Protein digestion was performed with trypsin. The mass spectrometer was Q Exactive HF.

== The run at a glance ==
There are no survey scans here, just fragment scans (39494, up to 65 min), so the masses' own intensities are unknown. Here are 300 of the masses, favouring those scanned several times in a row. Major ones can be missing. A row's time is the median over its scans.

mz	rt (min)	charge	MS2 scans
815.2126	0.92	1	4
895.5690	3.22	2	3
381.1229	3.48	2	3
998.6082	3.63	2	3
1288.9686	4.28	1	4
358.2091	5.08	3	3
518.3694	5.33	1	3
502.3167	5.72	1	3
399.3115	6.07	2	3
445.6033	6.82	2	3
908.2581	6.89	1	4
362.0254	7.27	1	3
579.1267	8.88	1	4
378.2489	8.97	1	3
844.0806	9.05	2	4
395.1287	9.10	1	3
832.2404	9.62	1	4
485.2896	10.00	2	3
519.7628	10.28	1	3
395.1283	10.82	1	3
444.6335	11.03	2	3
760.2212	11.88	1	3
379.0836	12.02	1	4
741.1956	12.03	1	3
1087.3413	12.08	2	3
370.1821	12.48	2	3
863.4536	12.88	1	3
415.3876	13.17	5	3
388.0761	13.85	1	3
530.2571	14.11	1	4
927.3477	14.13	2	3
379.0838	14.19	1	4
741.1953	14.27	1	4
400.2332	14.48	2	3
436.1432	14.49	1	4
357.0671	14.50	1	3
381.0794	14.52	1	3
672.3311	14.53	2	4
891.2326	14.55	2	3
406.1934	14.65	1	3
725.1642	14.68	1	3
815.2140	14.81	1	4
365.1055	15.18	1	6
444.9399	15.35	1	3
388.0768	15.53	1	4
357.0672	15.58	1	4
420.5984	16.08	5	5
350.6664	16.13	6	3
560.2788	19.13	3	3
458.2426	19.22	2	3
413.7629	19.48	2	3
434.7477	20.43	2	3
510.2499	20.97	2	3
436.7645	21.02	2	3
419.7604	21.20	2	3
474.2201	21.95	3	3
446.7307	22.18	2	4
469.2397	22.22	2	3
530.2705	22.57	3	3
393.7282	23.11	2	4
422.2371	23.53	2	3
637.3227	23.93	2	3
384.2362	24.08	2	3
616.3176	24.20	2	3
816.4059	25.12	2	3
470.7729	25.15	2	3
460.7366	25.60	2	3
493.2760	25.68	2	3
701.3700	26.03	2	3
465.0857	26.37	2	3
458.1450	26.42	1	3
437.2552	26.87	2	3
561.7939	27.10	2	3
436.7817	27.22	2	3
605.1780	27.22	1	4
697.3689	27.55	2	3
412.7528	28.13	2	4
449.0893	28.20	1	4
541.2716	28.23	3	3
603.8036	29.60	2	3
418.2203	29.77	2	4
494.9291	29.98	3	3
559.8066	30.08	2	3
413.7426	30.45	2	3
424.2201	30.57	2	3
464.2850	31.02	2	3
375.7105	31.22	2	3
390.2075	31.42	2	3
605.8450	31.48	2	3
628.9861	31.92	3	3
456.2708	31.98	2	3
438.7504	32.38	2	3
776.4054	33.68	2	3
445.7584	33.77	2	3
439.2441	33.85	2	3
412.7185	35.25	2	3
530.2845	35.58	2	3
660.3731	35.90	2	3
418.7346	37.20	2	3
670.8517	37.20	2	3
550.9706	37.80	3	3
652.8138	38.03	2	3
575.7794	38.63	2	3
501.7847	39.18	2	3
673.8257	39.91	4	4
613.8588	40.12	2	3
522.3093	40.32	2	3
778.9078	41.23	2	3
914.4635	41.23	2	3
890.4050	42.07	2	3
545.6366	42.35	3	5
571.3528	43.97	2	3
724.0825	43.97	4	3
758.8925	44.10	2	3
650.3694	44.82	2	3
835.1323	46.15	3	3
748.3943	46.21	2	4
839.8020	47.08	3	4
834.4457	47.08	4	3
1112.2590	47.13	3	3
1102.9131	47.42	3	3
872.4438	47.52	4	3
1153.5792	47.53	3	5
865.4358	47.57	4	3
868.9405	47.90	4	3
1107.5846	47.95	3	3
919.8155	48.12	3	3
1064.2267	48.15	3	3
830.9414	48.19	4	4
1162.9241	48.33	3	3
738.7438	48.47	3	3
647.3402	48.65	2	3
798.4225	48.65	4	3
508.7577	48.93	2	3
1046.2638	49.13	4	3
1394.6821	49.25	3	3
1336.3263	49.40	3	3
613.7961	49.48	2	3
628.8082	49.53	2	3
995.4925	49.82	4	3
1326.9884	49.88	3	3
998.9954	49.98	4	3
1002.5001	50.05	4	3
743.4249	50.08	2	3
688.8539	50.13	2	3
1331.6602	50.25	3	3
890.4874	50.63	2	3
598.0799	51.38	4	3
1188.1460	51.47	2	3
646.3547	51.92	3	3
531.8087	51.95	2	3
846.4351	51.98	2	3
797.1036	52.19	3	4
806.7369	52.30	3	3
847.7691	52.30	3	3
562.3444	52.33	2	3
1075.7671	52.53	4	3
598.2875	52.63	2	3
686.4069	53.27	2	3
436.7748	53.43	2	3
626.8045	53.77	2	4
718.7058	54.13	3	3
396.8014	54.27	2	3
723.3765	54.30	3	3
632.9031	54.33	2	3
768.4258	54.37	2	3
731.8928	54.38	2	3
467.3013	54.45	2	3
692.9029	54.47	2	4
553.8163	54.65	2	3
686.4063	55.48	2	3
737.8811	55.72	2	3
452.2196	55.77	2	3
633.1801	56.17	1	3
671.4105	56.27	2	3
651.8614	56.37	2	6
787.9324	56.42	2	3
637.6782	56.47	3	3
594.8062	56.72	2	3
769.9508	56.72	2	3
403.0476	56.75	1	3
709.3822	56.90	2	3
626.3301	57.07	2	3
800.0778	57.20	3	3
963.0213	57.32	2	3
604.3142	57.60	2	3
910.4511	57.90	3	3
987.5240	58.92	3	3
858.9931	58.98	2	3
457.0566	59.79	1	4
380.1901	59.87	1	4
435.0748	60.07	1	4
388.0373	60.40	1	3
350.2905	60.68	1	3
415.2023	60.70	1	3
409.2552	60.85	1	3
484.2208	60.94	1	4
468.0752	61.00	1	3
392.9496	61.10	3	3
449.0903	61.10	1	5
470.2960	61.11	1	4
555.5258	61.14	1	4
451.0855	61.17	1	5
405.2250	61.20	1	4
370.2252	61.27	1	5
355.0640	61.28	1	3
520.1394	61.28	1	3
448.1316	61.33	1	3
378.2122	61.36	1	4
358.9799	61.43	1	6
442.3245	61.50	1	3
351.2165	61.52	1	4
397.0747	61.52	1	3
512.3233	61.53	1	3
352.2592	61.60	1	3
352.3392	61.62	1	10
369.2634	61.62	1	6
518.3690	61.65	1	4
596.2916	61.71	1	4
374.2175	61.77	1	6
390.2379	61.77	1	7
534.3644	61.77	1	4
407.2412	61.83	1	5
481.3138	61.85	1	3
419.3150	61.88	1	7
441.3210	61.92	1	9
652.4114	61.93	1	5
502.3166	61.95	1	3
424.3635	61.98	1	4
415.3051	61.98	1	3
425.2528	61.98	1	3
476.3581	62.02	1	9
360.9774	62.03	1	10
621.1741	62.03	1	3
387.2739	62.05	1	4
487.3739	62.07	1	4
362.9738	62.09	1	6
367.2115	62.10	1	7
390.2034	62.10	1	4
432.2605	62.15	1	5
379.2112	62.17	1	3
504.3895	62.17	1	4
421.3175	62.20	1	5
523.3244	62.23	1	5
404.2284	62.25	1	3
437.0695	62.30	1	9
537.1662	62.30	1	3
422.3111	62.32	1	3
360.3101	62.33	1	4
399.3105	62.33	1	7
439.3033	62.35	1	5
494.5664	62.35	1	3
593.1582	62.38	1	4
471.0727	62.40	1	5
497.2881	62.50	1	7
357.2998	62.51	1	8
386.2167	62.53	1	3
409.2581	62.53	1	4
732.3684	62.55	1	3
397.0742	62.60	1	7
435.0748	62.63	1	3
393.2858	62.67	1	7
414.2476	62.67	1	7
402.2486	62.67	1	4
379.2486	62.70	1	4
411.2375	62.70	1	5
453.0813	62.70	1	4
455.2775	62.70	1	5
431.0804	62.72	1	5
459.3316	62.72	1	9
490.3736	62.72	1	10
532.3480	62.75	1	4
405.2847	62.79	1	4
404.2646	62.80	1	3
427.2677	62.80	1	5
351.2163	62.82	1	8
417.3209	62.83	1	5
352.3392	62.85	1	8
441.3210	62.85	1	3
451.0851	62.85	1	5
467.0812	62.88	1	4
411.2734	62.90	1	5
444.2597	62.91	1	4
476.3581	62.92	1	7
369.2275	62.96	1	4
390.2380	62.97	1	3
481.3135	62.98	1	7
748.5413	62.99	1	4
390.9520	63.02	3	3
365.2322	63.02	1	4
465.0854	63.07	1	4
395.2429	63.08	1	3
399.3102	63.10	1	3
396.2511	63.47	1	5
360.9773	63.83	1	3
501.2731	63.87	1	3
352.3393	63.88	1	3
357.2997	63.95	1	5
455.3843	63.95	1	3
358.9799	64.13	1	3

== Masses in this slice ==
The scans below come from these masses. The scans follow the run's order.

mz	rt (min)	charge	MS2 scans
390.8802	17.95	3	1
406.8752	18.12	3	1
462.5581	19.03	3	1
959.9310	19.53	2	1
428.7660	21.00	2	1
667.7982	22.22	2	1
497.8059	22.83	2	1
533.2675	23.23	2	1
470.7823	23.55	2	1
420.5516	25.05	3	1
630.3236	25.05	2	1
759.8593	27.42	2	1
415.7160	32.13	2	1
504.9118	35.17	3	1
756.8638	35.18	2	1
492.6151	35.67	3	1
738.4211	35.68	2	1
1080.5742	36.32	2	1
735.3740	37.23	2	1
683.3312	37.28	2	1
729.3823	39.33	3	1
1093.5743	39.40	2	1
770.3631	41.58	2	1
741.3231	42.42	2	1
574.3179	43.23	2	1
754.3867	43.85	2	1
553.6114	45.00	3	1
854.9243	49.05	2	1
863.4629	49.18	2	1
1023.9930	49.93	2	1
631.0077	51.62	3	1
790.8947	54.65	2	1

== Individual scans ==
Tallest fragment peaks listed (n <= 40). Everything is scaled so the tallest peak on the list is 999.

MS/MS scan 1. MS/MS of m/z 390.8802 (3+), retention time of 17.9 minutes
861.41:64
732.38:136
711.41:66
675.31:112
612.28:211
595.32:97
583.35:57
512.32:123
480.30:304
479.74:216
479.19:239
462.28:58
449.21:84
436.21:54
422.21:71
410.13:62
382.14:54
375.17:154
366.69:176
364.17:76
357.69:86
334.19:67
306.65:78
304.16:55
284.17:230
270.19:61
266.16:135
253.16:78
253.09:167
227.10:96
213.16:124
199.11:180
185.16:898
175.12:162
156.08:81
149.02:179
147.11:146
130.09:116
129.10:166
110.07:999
Possible sequences:
1. LVPEHDPVHK (prob. 0.99)
Matched peaks:
147.11 y1
284.17 y2
480.30 y4
595.32 y5
732.38 y6
366.69 y6^2
861.41 y7
479.74 y8^2
213.16 b2
129.10 y1-H2O
130.09 y1-NH3
266.16 y2-H2O
462.28 y4-H2O
357.69 y6-H2O^2
422.21 y7-H2O^2
185.16 a2
199.11 internal PE-CO
227.10 internal PE
253.09 internal HD
334.19 internal PVH
382.14 internal EHD
449.21 internal HDPV
479.19 internal PEHD
675.31 internal PEHDPV
110.07 imm(H)

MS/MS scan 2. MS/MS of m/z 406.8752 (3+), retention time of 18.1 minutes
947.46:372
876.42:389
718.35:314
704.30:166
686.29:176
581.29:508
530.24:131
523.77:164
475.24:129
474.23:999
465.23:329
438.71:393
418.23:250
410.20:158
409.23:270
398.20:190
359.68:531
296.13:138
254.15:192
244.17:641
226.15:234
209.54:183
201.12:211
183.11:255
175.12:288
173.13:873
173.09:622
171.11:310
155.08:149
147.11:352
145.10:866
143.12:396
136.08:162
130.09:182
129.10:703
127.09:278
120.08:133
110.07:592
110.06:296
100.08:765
Possible sequences:
1. ATVAGTHYSSPK (prob. 0.99)
Matched peaks:
147.11 y1
244.17 y2
418.23 y4
581.29 y5
718.35 y6
359.68 y6^2
410.20 y7^2
876.42 y8
438.71 y8^2
947.46 y9
474.23 y9^2
523.77 y10^2
173.09 b2
129.10 y1-H2O
130.09 y1-NH3
226.15 y2-H2O
465.23 y9-H2O^2
155.08 b2-H2O
254.15 b3-H2O
145.10 a2
143.12 internal VA-CO
171.11 internal VA
173.13 internal TV-CO
183.11 internal TV-H2O
201.12 internal TV
296.13 internal GTH
110.07 imm(H)
136.08 imm(Y)

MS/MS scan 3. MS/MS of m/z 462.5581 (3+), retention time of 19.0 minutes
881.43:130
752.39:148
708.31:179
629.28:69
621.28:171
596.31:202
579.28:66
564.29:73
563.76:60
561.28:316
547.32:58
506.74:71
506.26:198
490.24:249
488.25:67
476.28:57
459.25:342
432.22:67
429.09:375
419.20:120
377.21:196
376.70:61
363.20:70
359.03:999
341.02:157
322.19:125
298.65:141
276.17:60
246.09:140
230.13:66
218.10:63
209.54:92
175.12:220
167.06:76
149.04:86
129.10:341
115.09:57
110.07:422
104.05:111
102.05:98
Possible sequences:
1. KMNMEGVHHFR (prob. 0.99)
Matched peaks:
175.12 y1
322.19 y2
459.25 y3
230.13 y3^2
596.31 y4
298.65 y4^2
752.39 y6
376.70 y6^2
881.43 y7
506.74 y8^2
563.76 y9^2
629.28 y10^2
432.22 y7-H2O^2
102.05 imm(E)
104.05 imm(M)
110.07 imm(H)

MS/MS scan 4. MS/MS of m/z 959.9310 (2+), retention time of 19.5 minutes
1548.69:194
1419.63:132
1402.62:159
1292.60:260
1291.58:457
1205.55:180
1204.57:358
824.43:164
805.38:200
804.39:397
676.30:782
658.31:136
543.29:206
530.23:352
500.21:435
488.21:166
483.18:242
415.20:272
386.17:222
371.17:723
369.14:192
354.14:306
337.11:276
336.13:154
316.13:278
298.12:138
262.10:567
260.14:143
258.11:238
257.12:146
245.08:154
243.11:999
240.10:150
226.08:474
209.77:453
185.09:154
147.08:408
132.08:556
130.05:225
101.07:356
Possible sequences:
1. NQQEQSGSQQKPSMVDQ (prob. 0.99)
Matched peaks:
147.08 y1
262.10 y2
676.30 y6
804.39 y7
1204.57 y11
1291.58 y12
1548.69 y14
243.11 b2
371.17 b3
500.21 b4
130.05 y1-NH3
245.08 y2-NH3
1402.62 y13-NH3
226.08 b2-NH3
354.14 b3-NH3
483.18 b4-NH3
185.09 internal PS
240.10 internal QE-H2O
257.12 internal QQ
258.11 internal QE
298.12 internal PSM-H2O
316.13 internal PSM
386.17 internal QQE
530.23 internal PSMVD
101.07 imm(Q)

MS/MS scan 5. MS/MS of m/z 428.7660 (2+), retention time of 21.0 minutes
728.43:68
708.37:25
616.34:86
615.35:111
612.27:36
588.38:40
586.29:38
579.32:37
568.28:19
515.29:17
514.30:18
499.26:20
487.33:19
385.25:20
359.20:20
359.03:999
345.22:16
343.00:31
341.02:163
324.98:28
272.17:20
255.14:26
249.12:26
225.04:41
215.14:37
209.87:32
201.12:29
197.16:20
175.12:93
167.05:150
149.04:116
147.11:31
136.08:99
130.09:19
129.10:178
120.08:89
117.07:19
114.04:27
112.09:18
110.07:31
Possible sequences:
1. KLTELPR (prob. 0.90)
Matched peaks:
175.12 y1
272.17 y2
385.25 y3
514.30 y4
615.35 y5
728.43 y6
255.14 y2-NH3
112.09 imm(R-NH3)

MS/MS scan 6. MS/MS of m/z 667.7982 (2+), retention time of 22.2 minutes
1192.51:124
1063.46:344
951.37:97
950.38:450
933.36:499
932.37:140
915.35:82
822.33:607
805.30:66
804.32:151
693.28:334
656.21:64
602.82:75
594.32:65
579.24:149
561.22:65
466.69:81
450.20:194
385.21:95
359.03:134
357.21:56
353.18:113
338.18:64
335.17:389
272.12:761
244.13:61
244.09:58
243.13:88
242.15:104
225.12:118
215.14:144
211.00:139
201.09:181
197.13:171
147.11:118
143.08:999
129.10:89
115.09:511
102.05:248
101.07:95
Possible sequences:
1. AAELQENEDGMK (prob. 0.99)
Matched peaks:
147.11 y1
335.17 y3
450.20 y4
579.24 y5
693.28 y6
822.33 y7
950.38 y8
1063.46 y9
1192.51 y10
143.08 b2
272.12 b3
385.21 b4
129.10 y1-H2O
804.32 y7-H2O
805.30 y7-NH3
932.37 y8-H2O
933.36 y8-NH3
466.69 y8-H2O^2
115.09 a2
244.13 a3
357.21 a4
201.09 internal AE
215.14 internal EL-CO
225.12 internal EL-H2O
242.15 internal LQ
243.13 internal EL
244.09 internal EN
101.07 imm(Q)
102.05 imm(E)

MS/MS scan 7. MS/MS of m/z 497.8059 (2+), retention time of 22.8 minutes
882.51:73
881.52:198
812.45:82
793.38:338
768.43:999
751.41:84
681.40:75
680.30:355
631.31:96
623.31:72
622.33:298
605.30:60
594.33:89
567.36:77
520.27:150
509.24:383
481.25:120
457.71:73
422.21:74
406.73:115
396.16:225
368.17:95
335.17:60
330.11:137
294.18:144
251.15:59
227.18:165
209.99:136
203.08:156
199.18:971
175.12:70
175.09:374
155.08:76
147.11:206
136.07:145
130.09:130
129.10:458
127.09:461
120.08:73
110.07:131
Possible sequences:
1. IISNGHLLK (prob. 0.99)
Matched peaks:
147.11 y1
567.36 y5
681.40 y6
768.43 y7
881.52 y8
227.18 b2
622.33 b6
129.10 y1-H2O
130.09 y1-NH3
751.41 y7-NH3
605.30 b6-NH3
199.18 a2
594.33 a6
251.15 internal HL
396.16 internal SNGH
110.07 imm(H)

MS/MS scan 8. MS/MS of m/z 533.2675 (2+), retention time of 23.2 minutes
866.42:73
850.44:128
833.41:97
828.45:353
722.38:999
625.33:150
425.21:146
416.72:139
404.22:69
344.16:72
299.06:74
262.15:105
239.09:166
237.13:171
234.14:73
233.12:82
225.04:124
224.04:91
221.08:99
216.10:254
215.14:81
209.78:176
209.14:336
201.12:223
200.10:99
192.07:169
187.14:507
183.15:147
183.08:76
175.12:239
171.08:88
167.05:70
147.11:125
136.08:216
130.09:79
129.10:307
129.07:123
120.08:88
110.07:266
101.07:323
Possible sequences:
1. TNQPSLYSR (prob. 0.99)
Matched peaks:
175.12 y1
262.15 y2
425.21 y3
625.33 y5
722.38 y6
850.44 y7
216.10 b2
344.16 b3
833.41 y7-NH3
416.72 y7-H2O^2
101.07 imm(Q)
136.08 imm(Y)

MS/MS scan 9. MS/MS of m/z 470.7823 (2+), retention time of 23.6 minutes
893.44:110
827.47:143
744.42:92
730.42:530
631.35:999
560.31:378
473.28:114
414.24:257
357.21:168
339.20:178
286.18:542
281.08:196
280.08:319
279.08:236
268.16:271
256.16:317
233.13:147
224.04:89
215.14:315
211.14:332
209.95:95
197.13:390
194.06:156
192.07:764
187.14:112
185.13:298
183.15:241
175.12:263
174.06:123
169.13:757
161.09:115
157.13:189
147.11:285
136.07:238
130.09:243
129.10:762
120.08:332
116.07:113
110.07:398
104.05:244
Possible sequences:
1. LPVASGAAVR (prob. 0.99)
Matched peaks:
175.12 y1
473.28 y5
560.31 y6
631.35 y7
730.42 y8
827.47 y9
414.24 y9^2
211.14 b2
183.15 a2
268.16 internal PVA

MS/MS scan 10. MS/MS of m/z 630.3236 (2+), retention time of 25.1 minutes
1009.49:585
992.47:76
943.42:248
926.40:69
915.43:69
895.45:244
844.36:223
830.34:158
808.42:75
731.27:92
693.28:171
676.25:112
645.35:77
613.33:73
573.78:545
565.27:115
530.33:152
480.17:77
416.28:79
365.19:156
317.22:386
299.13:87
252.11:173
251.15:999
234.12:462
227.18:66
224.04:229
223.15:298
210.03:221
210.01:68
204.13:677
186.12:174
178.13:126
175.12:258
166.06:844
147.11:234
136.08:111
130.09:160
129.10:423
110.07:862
Possible sequences:
1. IHNSYDNVLGK (prob. 0.99)
Matched peaks:
147.11 y1
204.13 y2
317.22 y3
416.28 y4
530.33 y5
645.35 y6
808.42 y7
895.45 y8
1009.49 y9
573.78 y10^2
251.15 b2
365.19 b3
844.36 b7
943.42 b8
129.10 y1-H2O
130.09 y1-NH3
186.12 y2-H2O
992.47 y9-NH3
565.27 y10-NH3^2
926.40 b8-NH3
223.15 a2
915.43 a8
252.11 internal HN
480.17 internal NSYD
110.07 imm(H)
136.08 imm(Y)

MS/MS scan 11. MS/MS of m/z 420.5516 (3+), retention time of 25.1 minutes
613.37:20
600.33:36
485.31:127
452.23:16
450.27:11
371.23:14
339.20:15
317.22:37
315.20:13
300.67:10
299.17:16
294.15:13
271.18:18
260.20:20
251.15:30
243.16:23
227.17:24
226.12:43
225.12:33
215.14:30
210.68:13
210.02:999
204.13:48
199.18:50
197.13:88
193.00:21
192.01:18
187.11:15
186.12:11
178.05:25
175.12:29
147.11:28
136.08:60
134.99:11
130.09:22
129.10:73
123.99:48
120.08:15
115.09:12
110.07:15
Same neutral mass as scan 10, in a different charge state and at about the same time. The peaks in common include scan 10's b2, y1, y2 and y3.
Possible sequences:
1. IHNSYDNVLGK (prob. 0.90)
Matched peaks:
147.11 y1
204.13 y2
317.22 y3
251.15 b2
452.23 b4
129.10 y1-H2O
130.09 y1-NH3
186.12 y2-H2O
187.11 y2-NH3
110.07 imm(H)
136.08 imm(Y)

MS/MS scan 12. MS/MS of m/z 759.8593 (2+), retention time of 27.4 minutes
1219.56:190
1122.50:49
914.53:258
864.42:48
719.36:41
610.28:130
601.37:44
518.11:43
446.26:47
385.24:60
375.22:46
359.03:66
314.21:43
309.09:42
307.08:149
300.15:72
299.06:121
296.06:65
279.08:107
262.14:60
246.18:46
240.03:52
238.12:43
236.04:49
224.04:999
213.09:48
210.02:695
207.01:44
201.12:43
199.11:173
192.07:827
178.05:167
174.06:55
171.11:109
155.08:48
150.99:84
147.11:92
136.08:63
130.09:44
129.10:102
Possible sequences:
1. TPTPGNTMSEQLDK (prob. 0.99)
Matched peaks:
147.11 y1
262.14 y2
375.22 y3
719.36 y6
1122.50 y10
1219.56 y11
610.28 y11^2
199.11 b2
300.15 b3
129.10 y1-H2O
130.09 y1-NH3
171.11 a2

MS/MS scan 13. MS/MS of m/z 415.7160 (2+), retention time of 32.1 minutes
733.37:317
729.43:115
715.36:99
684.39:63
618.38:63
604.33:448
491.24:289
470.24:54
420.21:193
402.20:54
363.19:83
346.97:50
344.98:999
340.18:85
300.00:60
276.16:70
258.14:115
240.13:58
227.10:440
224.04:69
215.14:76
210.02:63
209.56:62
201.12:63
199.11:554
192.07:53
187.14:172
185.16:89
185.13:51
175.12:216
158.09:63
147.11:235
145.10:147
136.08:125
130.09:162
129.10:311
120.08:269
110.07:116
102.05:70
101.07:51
Possible sequences:
1. PELAGSEK (prob. 0.99)
Matched peaks:
147.11 y1
363.19 y3
420.21 y4
491.24 y5
604.33 y6
733.37 y7
227.10 b2
340.18 b3
129.10 y1-H2O
130.09 y1-NH3
258.14 y2-H2O
402.20 y4-H2O
715.36 y7-H2O
199.11 a2
185.13 internal LA
102.05 imm(E)

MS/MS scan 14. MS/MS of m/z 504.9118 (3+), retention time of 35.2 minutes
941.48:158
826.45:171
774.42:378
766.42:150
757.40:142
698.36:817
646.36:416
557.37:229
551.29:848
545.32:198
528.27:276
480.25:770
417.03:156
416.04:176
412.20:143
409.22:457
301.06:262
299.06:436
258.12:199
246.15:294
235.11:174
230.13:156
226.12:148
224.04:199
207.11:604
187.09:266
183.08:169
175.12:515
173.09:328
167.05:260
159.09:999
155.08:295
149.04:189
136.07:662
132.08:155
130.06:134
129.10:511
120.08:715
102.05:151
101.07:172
Possible sequences:
1. EAAWNDKFAAYAR (prob. 0.99)
Matched peaks:
175.12 y1
246.15 y2
409.22 y3
480.25 y4
551.29 y5
698.36 y6
826.45 y7
941.48 y8
528.27 y9^2
183.08 b2-H2O
102.05 a1
173.09 a2
207.11 internal AY-CO
230.13 internal AW-CO
235.11 internal AY
258.12 internal AW
120.08 imm(F)
136.07 imm(Y)
159.09 imm(W)

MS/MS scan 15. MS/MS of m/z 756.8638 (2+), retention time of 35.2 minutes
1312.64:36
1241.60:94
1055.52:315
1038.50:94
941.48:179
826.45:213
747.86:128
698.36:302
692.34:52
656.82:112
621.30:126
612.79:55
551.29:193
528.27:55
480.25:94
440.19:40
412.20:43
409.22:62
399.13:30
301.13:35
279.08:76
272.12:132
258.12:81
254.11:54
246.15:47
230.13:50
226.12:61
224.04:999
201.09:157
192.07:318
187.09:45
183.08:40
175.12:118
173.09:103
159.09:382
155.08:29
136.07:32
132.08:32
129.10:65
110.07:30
The same neutral mass as scan 14, at another charge and at about the same time. The peaks in common include scan 14's y2, y3, y4, y5, y6, y7, y8 and y9^2.
Possible sequences:
1. EAAWNDKFAAYAR (prob. 0.99)
Matched peaks:
175.12 y1
246.15 y2
409.22 y3
480.25 y4
551.29 y5
698.36 y6
826.45 y7
941.48 y8
1055.52 y9
528.27 y9^2
1241.60 y10
621.30 y10^2
1312.64 y11
656.82 y11^2
692.34 y12^2
201.09 b2
272.12 b3
1038.50 y9-NH3
612.79 y10-NH3^2
183.08 b2-H2O
254.11 b3-H2O
440.19 b4-H2O
173.09 a2
747.86 p-H2O^2
230.13 internal AW-CO
258.12 internal AW
301.13 internal WN
136.07 imm(Y)
159.09 imm(W)

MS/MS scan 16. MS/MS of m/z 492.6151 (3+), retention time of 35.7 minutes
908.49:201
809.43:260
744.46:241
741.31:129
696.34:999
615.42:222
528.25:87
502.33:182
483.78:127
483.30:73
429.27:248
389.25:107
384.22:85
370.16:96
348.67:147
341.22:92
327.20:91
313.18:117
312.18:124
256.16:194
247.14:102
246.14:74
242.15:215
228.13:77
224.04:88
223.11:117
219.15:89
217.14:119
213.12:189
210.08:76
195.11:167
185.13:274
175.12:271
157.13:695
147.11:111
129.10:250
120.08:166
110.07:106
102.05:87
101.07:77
Possible sequences:
1. AIAALQVLPASEHR (prob. 0.99)
Matched peaks:
175.12 y1
312.18 y2
528.25 y4
696.34 y6
348.67 y6^2
809.43 y7
908.49 y8
185.13 b2
256.16 b3
327.20 b4
157.13 a2
228.13 internal QV
242.15 internal LQ
313.18 internal ALQ
341.22 internal LQV
384.22 internal AALQ
101.07 imm(Q)
102.05 imm(E)
110.07 imm(H)

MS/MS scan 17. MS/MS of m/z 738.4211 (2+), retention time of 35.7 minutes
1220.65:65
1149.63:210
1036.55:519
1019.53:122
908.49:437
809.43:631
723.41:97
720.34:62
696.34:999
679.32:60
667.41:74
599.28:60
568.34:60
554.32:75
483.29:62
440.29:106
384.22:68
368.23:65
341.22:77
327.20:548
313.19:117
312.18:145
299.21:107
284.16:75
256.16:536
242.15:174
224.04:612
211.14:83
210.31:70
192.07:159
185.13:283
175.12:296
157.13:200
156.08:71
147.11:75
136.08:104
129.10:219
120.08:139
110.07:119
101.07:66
Same neutral mass as scan 16, at another charge and at about the same time. Recurring here: scan 16's b2, b3, b4, y1, y2, y6, y7 and y8.
Possible sequences:
1. AIAALQVLPASEHR (prob. 0.99)
Matched peaks:
175.12 y1
312.18 y2
599.28 y5
696.34 y6
809.43 y7
908.49 y8
1036.55 y9
1149.63 y10
1220.65 y11
185.13 b2
256.16 b3
327.20 b4
440.29 b5
568.34 b6
667.41 b7
679.32 y6-NH3
1019.53 y9-NH3
157.13 a2
299.21 a4
211.14 internal LP
242.15 internal LQ
313.19 internal ALQ
341.22 internal LQV
384.22 internal AALQ
101.07 imm(Q)
110.07 imm(H)

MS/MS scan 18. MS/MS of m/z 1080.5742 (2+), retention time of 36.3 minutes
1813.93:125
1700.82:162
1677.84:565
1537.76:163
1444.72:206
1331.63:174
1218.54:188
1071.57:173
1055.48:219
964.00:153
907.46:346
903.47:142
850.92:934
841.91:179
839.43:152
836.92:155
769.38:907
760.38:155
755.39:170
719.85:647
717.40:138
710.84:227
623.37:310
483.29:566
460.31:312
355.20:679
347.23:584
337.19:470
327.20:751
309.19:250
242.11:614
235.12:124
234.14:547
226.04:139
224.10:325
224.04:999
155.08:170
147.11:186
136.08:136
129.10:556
Possible sequences:
1. PGSIKPHTQFESEVYILSK (prob. 0.99)
Matched peaks:
147.11 y1
234.14 y2
347.23 y3
460.31 y4
623.37 y5
1677.84 y14
839.43 y14^2
903.47 y15^2
155.08 b2
242.11 b3
355.20 b4
483.29 b5
717.40 b7
719.85 b13^2
1537.76 b14
769.38 b14^2
1700.82 b15
850.92 b15^2
907.46 b16^2
964.00 b17^2
129.10 y1-H2O
224.10 b3-H2O
337.19 b4-H2O
710.84 b13-H2O^2
760.38 b14-H2O^2
841.91 b15-H2O^2
327.20 a4
1071.57 p-H2O^2
235.12 internal PH
136.08 imm(Y)

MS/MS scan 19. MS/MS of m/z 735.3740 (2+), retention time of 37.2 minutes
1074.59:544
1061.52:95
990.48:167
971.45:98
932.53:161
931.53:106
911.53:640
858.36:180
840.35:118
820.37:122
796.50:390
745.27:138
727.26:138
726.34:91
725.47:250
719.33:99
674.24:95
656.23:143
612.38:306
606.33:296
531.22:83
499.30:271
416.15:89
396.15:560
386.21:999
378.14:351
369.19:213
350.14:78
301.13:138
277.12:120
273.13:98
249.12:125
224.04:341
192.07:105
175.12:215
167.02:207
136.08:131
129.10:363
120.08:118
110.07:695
Possible sequences:
1. EEHYDALLIPGGR (prob. 0.99)
Matched peaks:
175.12 y1
386.21 y4
499.30 y5
612.38 y6
725.47 y7
796.50 y8
911.53 y9
1074.59 y10
606.33 y11^2
396.15 b3
674.24 b5
745.27 b6
858.36 b7
971.45 b8
369.19 y4-NH3
378.14 b3-H2O
656.23 b5-H2O
727.26 b6-H2O
840.35 b7-H2O
273.13 internal HY-CO
301.13 internal HY
110.07 imm(H)
136.08 imm(Y)

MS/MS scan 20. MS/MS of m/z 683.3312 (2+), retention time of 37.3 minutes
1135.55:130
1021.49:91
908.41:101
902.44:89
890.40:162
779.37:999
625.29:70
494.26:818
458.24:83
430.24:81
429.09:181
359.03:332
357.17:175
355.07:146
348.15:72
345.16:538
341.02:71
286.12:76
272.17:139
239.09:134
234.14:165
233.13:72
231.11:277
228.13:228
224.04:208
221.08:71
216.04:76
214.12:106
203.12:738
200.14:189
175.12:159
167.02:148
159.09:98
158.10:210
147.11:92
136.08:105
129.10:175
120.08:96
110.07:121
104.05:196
Possible sequences:
1. MVNLEPGMPYSK (prob. 0.99)
Matched peaks:
147.11 y1
234.14 y2
494.26 y4
625.29 y5
779.37 y7
908.41 y8
1021.49 y9
1135.55 y10
231.11 b2
345.16 b3
458.24 b4
129.10 y1-H2O
890.40 y8-H2O
203.12 a2
430.24 a4
200.14 internal NL-CO
214.12 internal VN
228.13 internal NL
286.12 internal PGM
348.15 internal PYS
357.17 internal NLE
104.05 imm(M)
136.08 imm(Y)

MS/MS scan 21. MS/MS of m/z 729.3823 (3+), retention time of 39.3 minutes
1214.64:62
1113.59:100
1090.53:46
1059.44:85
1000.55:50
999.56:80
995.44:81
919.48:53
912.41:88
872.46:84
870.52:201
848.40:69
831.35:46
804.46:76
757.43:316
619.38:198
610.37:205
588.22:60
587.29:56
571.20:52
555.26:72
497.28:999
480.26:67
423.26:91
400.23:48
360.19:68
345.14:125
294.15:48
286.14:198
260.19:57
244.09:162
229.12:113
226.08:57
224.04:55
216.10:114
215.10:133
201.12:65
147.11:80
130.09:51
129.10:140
Possible sequences:
1. IDLTKEPLGEGNDGQPVYLK (prob. 0.90)
Matched peaks:
147.11 y1
260.19 y2
423.26 y3
619.38 y5
804.46 y7
919.48 y8
1090.53 y10
872.46 y16^2
229.12 b2
129.10 y1-H2O
130.09 y1-NH3
201.12 a2
Probable co-eluting peptide: NETNELFIPPGAR [z=2] - b2 244.09, b3 345.14, y4 400.23, y5 497.28, b5 588.22, y6 610.37, y7 757.43, y8 870.52, y9 999.56, y11 1214.64

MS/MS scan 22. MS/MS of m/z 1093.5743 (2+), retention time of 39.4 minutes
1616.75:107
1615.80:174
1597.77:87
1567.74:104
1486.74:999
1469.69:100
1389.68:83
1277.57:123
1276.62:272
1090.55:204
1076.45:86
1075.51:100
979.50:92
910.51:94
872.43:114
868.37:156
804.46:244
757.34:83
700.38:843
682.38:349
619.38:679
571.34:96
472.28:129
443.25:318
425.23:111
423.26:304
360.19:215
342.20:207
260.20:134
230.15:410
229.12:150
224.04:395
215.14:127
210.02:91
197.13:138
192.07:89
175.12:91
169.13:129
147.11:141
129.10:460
The same neutral mass as scan 21, in a different charge state and at about the same time. Shared peaks include scan 21's b2, y1, y2, y3, y5, y7 and y10.
Possible sequences:
1. IDLTKEPLGEGNDGQPVYLK (prob. 0.99)
Matched peaks:
147.11 y1
260.20 y2
423.26 y3
619.38 y5
804.46 y7
1090.55 y10
1276.62 y12
1389.68 y13
1486.74 y14
1615.80 y15
872.43 y16^2
979.50 y18^2
229.12 b2
342.20 b3
443.25 b4
571.34 b5
700.38 b6
910.51 b8
1567.74 b15
129.10 y1-H2O
1469.69 y14-NH3
1597.77 y15-H2O
425.23 b4-H2O
682.38 b6-H2O
169.13 internal PV-CO
197.13 internal PV
215.14 internal LT
230.15 internal TK
360.19 internal PVY
472.28 internal LTKE

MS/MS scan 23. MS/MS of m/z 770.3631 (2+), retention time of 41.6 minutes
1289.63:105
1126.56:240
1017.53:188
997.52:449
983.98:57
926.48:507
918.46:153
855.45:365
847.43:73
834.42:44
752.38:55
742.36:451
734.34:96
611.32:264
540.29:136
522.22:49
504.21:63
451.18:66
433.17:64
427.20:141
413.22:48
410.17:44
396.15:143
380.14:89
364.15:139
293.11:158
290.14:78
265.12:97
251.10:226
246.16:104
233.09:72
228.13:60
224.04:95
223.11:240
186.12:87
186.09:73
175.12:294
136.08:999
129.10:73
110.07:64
Possible sequences:
1. YSYEAALMALHDR (prob. 0.99)
Matched peaks:
175.12 y1
290.14 y2
427.20 y3
540.29 y4
611.32 y5
742.36 y6
855.45 y7
926.48 y8
997.52 y9
1126.56 y10
1289.63 y11
251.10 b2
410.17 y3-NH3
233.09 b2-H2O
396.15 b3-H2O
223.11 a2
265.12 internal YE-CO
293.11 internal YE
364.15 internal YEA
380.14 internal SYE
451.18 internal SYEA
110.07 imm(H)
136.08 imm(Y)

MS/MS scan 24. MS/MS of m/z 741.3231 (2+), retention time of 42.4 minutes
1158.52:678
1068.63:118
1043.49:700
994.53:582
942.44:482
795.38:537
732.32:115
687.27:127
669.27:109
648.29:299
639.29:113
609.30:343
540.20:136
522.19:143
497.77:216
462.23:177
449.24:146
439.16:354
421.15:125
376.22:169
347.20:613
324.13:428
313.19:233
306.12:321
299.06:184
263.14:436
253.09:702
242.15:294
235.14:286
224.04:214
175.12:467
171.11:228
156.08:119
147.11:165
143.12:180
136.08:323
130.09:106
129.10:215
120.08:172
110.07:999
Possible sequences:
1. ADHDTFWFDATR (prob. 0.99)
Matched peaks:
175.12 y1
347.20 y3
462.23 y4
609.30 y5
795.38 y6
942.44 y7
1043.49 y8
1158.52 y9
648.29 y10^2
324.13 b3
439.16 b4
540.20 b5
687.27 b6
639.29 y10-H2O^2
306.12 b3-H2O
421.15 b4-H2O
522.19 b5-H2O
669.27 b6-H2O
732.32 p-H2O^2
253.09 internal DH
110.07 imm(H)
120.08 imm(F)

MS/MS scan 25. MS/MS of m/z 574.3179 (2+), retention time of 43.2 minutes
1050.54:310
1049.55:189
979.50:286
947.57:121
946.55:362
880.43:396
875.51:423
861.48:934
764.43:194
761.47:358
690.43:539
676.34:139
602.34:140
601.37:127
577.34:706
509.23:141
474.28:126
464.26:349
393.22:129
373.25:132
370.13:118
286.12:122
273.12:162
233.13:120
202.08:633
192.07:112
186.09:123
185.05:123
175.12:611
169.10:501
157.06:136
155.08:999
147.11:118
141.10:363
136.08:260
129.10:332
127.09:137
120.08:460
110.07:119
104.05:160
Possible sequences:
1. SNANALLAFAR (prob. 0.90)
Matched peaks:
175.12 y1
393.22 y3
464.26 y4
577.34 y5
690.43 y6
761.47 y7
875.51 y8
946.55 y9
202.08 b2
273.12 b3
185.05 b2-NH3
370.13 b4-NH3
186.09 internal NA
120.08 imm(F)

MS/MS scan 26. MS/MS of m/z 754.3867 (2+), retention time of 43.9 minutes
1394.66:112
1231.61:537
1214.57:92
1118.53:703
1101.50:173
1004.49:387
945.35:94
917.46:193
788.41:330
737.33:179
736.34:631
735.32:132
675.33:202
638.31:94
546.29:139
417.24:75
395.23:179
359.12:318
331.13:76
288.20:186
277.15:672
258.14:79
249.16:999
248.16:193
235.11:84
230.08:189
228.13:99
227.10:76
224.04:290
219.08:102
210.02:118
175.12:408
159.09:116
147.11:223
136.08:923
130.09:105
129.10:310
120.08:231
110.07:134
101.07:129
Possible sequences:
1. IYINSELEEIER (prob. 0.99)
Matched peaks:
175.12 y1
417.24 y3
546.29 y4
675.33 y5
788.41 y6
917.46 y7
1004.49 y8
1118.53 y9
1231.61 y10
1394.66 y11
277.15 b2
1101.50 y9-NH3
1214.57 y10-NH3
249.16 a2
228.13 internal IN
331.13 internal NSE
136.08 imm(Y)

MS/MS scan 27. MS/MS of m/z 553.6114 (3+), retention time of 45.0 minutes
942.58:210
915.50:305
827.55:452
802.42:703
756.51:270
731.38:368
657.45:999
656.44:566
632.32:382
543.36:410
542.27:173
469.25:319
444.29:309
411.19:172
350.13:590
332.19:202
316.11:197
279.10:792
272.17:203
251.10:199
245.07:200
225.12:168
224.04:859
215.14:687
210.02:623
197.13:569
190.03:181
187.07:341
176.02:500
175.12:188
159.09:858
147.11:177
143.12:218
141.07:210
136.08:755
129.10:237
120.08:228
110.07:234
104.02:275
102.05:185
Possible sequences:
1. ELADEWLAVYHANK (prob. 0.99)
Matched peaks:
147.11 y1
332.19 y3
469.25 y4
632.32 y5
731.38 y6
802.42 y7
915.50 y8
129.10 y1-H2O
225.12 b2-H2O
102.05 a1
215.14 a2
316.11 internal ADE
110.07 imm(H)
136.08 imm(Y)
159.09 imm(W)

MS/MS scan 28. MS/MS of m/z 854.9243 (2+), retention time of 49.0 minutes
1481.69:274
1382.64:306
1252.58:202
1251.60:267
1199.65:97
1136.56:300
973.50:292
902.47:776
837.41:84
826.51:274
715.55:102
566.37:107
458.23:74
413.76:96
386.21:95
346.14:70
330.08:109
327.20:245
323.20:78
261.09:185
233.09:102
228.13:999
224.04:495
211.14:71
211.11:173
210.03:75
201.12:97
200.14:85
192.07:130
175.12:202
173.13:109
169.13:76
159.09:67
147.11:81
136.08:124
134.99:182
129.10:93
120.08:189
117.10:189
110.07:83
Possible sequences:
1. VQVMDYAPLSFGPER (prob. 0.99)
Matched peaks:
175.12 y1
458.23 y4
902.47 y8
973.50 y9
1136.56 y10
1382.64 y12
1481.69 y13
228.13 b2
327.20 b3
1251.60 b11
211.11 b2-NH3
200.14 a2
173.13 internal LS-CO
201.12 internal LS
211.14 internal PL
346.14 internal VMD
120.08 imm(F)
136.08 imm(Y)

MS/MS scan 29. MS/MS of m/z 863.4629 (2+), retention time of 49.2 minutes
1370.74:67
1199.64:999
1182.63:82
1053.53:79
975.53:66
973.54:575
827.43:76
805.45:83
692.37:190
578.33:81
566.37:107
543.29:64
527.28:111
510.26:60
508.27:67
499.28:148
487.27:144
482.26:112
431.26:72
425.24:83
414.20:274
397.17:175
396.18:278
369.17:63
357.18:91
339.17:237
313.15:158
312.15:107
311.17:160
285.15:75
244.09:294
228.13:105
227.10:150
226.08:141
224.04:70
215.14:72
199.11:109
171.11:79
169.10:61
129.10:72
Possible sequences:
1. ENLGLPEPAINFANVK (prob. 0.99)
Matched peaks:
431.26 y4
578.33 y5
692.37 y6
805.45 y7
973.54 y9
487.27 y9^2
1199.64 y11
244.09 b2
357.18 b3
414.20 b4
527.28 b5
129.10 y1-H2O
226.08 b2-H2O
339.17 b3-H2O
396.18 b4-H2O
397.17 b4-NH3
510.26 b5-NH3
499.28 a5
169.10 internal PA
171.11 internal LG
199.11 internal PE-CO
227.10 internal PE
228.13 internal NL
285.15 internal NLG
508.27 internal PEPAI
543.29 internal PAINF

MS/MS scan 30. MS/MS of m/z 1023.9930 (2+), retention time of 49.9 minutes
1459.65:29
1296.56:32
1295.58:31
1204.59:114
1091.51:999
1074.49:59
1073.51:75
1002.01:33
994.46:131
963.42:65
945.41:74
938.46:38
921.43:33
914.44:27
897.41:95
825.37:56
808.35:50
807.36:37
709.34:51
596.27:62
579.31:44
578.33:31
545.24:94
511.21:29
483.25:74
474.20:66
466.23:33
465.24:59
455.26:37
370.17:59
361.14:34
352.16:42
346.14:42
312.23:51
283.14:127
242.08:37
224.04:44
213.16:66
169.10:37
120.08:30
Possible sequences:
1. DSGTPANSLLPPGMLGYNDK (prob. 0.90)
Matched peaks:
596.27 y5
709.34 y6
897.41 y8
994.46 y9
1091.51 y10
1204.59 y11
361.14 b4
1073.51 y10-H2O
1074.49 y10-NH3
914.44 y18-NH3^2
242.08 b3-H2O
511.21 b6-H2O
825.37 b9-H2O
938.46 b10-H2O
169.10 internal PA
283.14 internal PAN
370.17 internal PANS
483.25 internal PANSL

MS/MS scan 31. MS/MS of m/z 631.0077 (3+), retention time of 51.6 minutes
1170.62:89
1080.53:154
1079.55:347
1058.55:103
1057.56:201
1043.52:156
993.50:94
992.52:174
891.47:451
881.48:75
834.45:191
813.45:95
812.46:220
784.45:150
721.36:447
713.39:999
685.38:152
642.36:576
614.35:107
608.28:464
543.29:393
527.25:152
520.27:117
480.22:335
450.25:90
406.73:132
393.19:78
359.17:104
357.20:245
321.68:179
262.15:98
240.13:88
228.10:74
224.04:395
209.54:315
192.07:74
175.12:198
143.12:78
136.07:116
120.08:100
Possible sequences:
1. RDASLVAVSTGLLQSMSR (prob. 0.99)
Matched peaks:
175.12 y1
262.15 y2
393.19 y3
480.22 y4
608.28 y5
721.36 y6
834.45 y7
891.47 y8
992.52 y9
1079.55 y10
543.29 b5
642.36 b6
321.68 b6^2
713.39 b7
357.20 b7^2
812.46 b8
406.73 b8^2
450.25 b9^2
1057.56 b11
881.48 b9-H2O
520.27 b11-H2O^2

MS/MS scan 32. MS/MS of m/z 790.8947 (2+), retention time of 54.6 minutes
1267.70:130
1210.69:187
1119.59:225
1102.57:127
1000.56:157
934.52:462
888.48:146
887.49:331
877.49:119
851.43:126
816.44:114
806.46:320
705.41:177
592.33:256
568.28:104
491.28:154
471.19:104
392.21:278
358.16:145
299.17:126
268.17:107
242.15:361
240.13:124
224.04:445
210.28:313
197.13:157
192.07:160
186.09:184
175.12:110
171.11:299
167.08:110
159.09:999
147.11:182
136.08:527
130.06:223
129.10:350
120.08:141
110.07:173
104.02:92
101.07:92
Possible sequences:
1. QMLDELGQVSFWK (prob. 0.60)
Matched peaks:
147.11 y1
851.43 y7
129.10 y1-H2O
471.19 b4-NH3
101.07 a1
120.08 imm(F)
159.09 imm(W)

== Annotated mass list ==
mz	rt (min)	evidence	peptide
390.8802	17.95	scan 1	LVPEHDPVHK
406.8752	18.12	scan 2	ATVAGTHYSSPK
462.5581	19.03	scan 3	KMNMEGVHHFR
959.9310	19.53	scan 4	NQQEQSGSQQKPSMVDQ
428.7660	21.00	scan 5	KLTELPR
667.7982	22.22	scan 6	AAELQENEDGMK
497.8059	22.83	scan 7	IISNGHLLK
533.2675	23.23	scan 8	TNQPSLYSR
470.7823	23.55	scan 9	LPVASGAAVR
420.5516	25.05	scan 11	IHNSYDNVLGK
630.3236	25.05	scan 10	IHNSYDNVLGK
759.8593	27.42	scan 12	TPTPGNTMSEQLDK
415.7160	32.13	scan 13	PELAGSEK
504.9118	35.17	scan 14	EAAWNDKFAAYAR
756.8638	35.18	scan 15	EAAWNDKFAAYAR
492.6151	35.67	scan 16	AIAALQVLPASEHR
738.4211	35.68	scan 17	AIAALQVLPASEHR
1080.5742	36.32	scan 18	PGSIKPHTQFESEVYILSK
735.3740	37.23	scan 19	EEHYDALLIPGGR
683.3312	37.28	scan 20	MVNLEPGMPYSK
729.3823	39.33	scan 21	IDLTKEPLGEGNDGQPVYLK
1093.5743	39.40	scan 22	IDLTKEPLGEGNDGQPVYLK
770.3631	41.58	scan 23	YSYEAALMALHDR
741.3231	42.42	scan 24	ADHDTFWFDATR
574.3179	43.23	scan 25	SNANALLAFAR
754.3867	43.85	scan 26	IYINSELEEIER
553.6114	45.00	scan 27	ELADEWLAVYHANK
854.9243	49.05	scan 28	VQVMDYAPLSFGPER
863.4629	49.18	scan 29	ENLGLPEPAINFANVK
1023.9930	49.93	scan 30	DSGTPANSLLPPGMLGYNDK
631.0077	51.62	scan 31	RDASLVAVSTGLLQSMSR
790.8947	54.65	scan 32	QMLDELGQVSFWK (uncertain)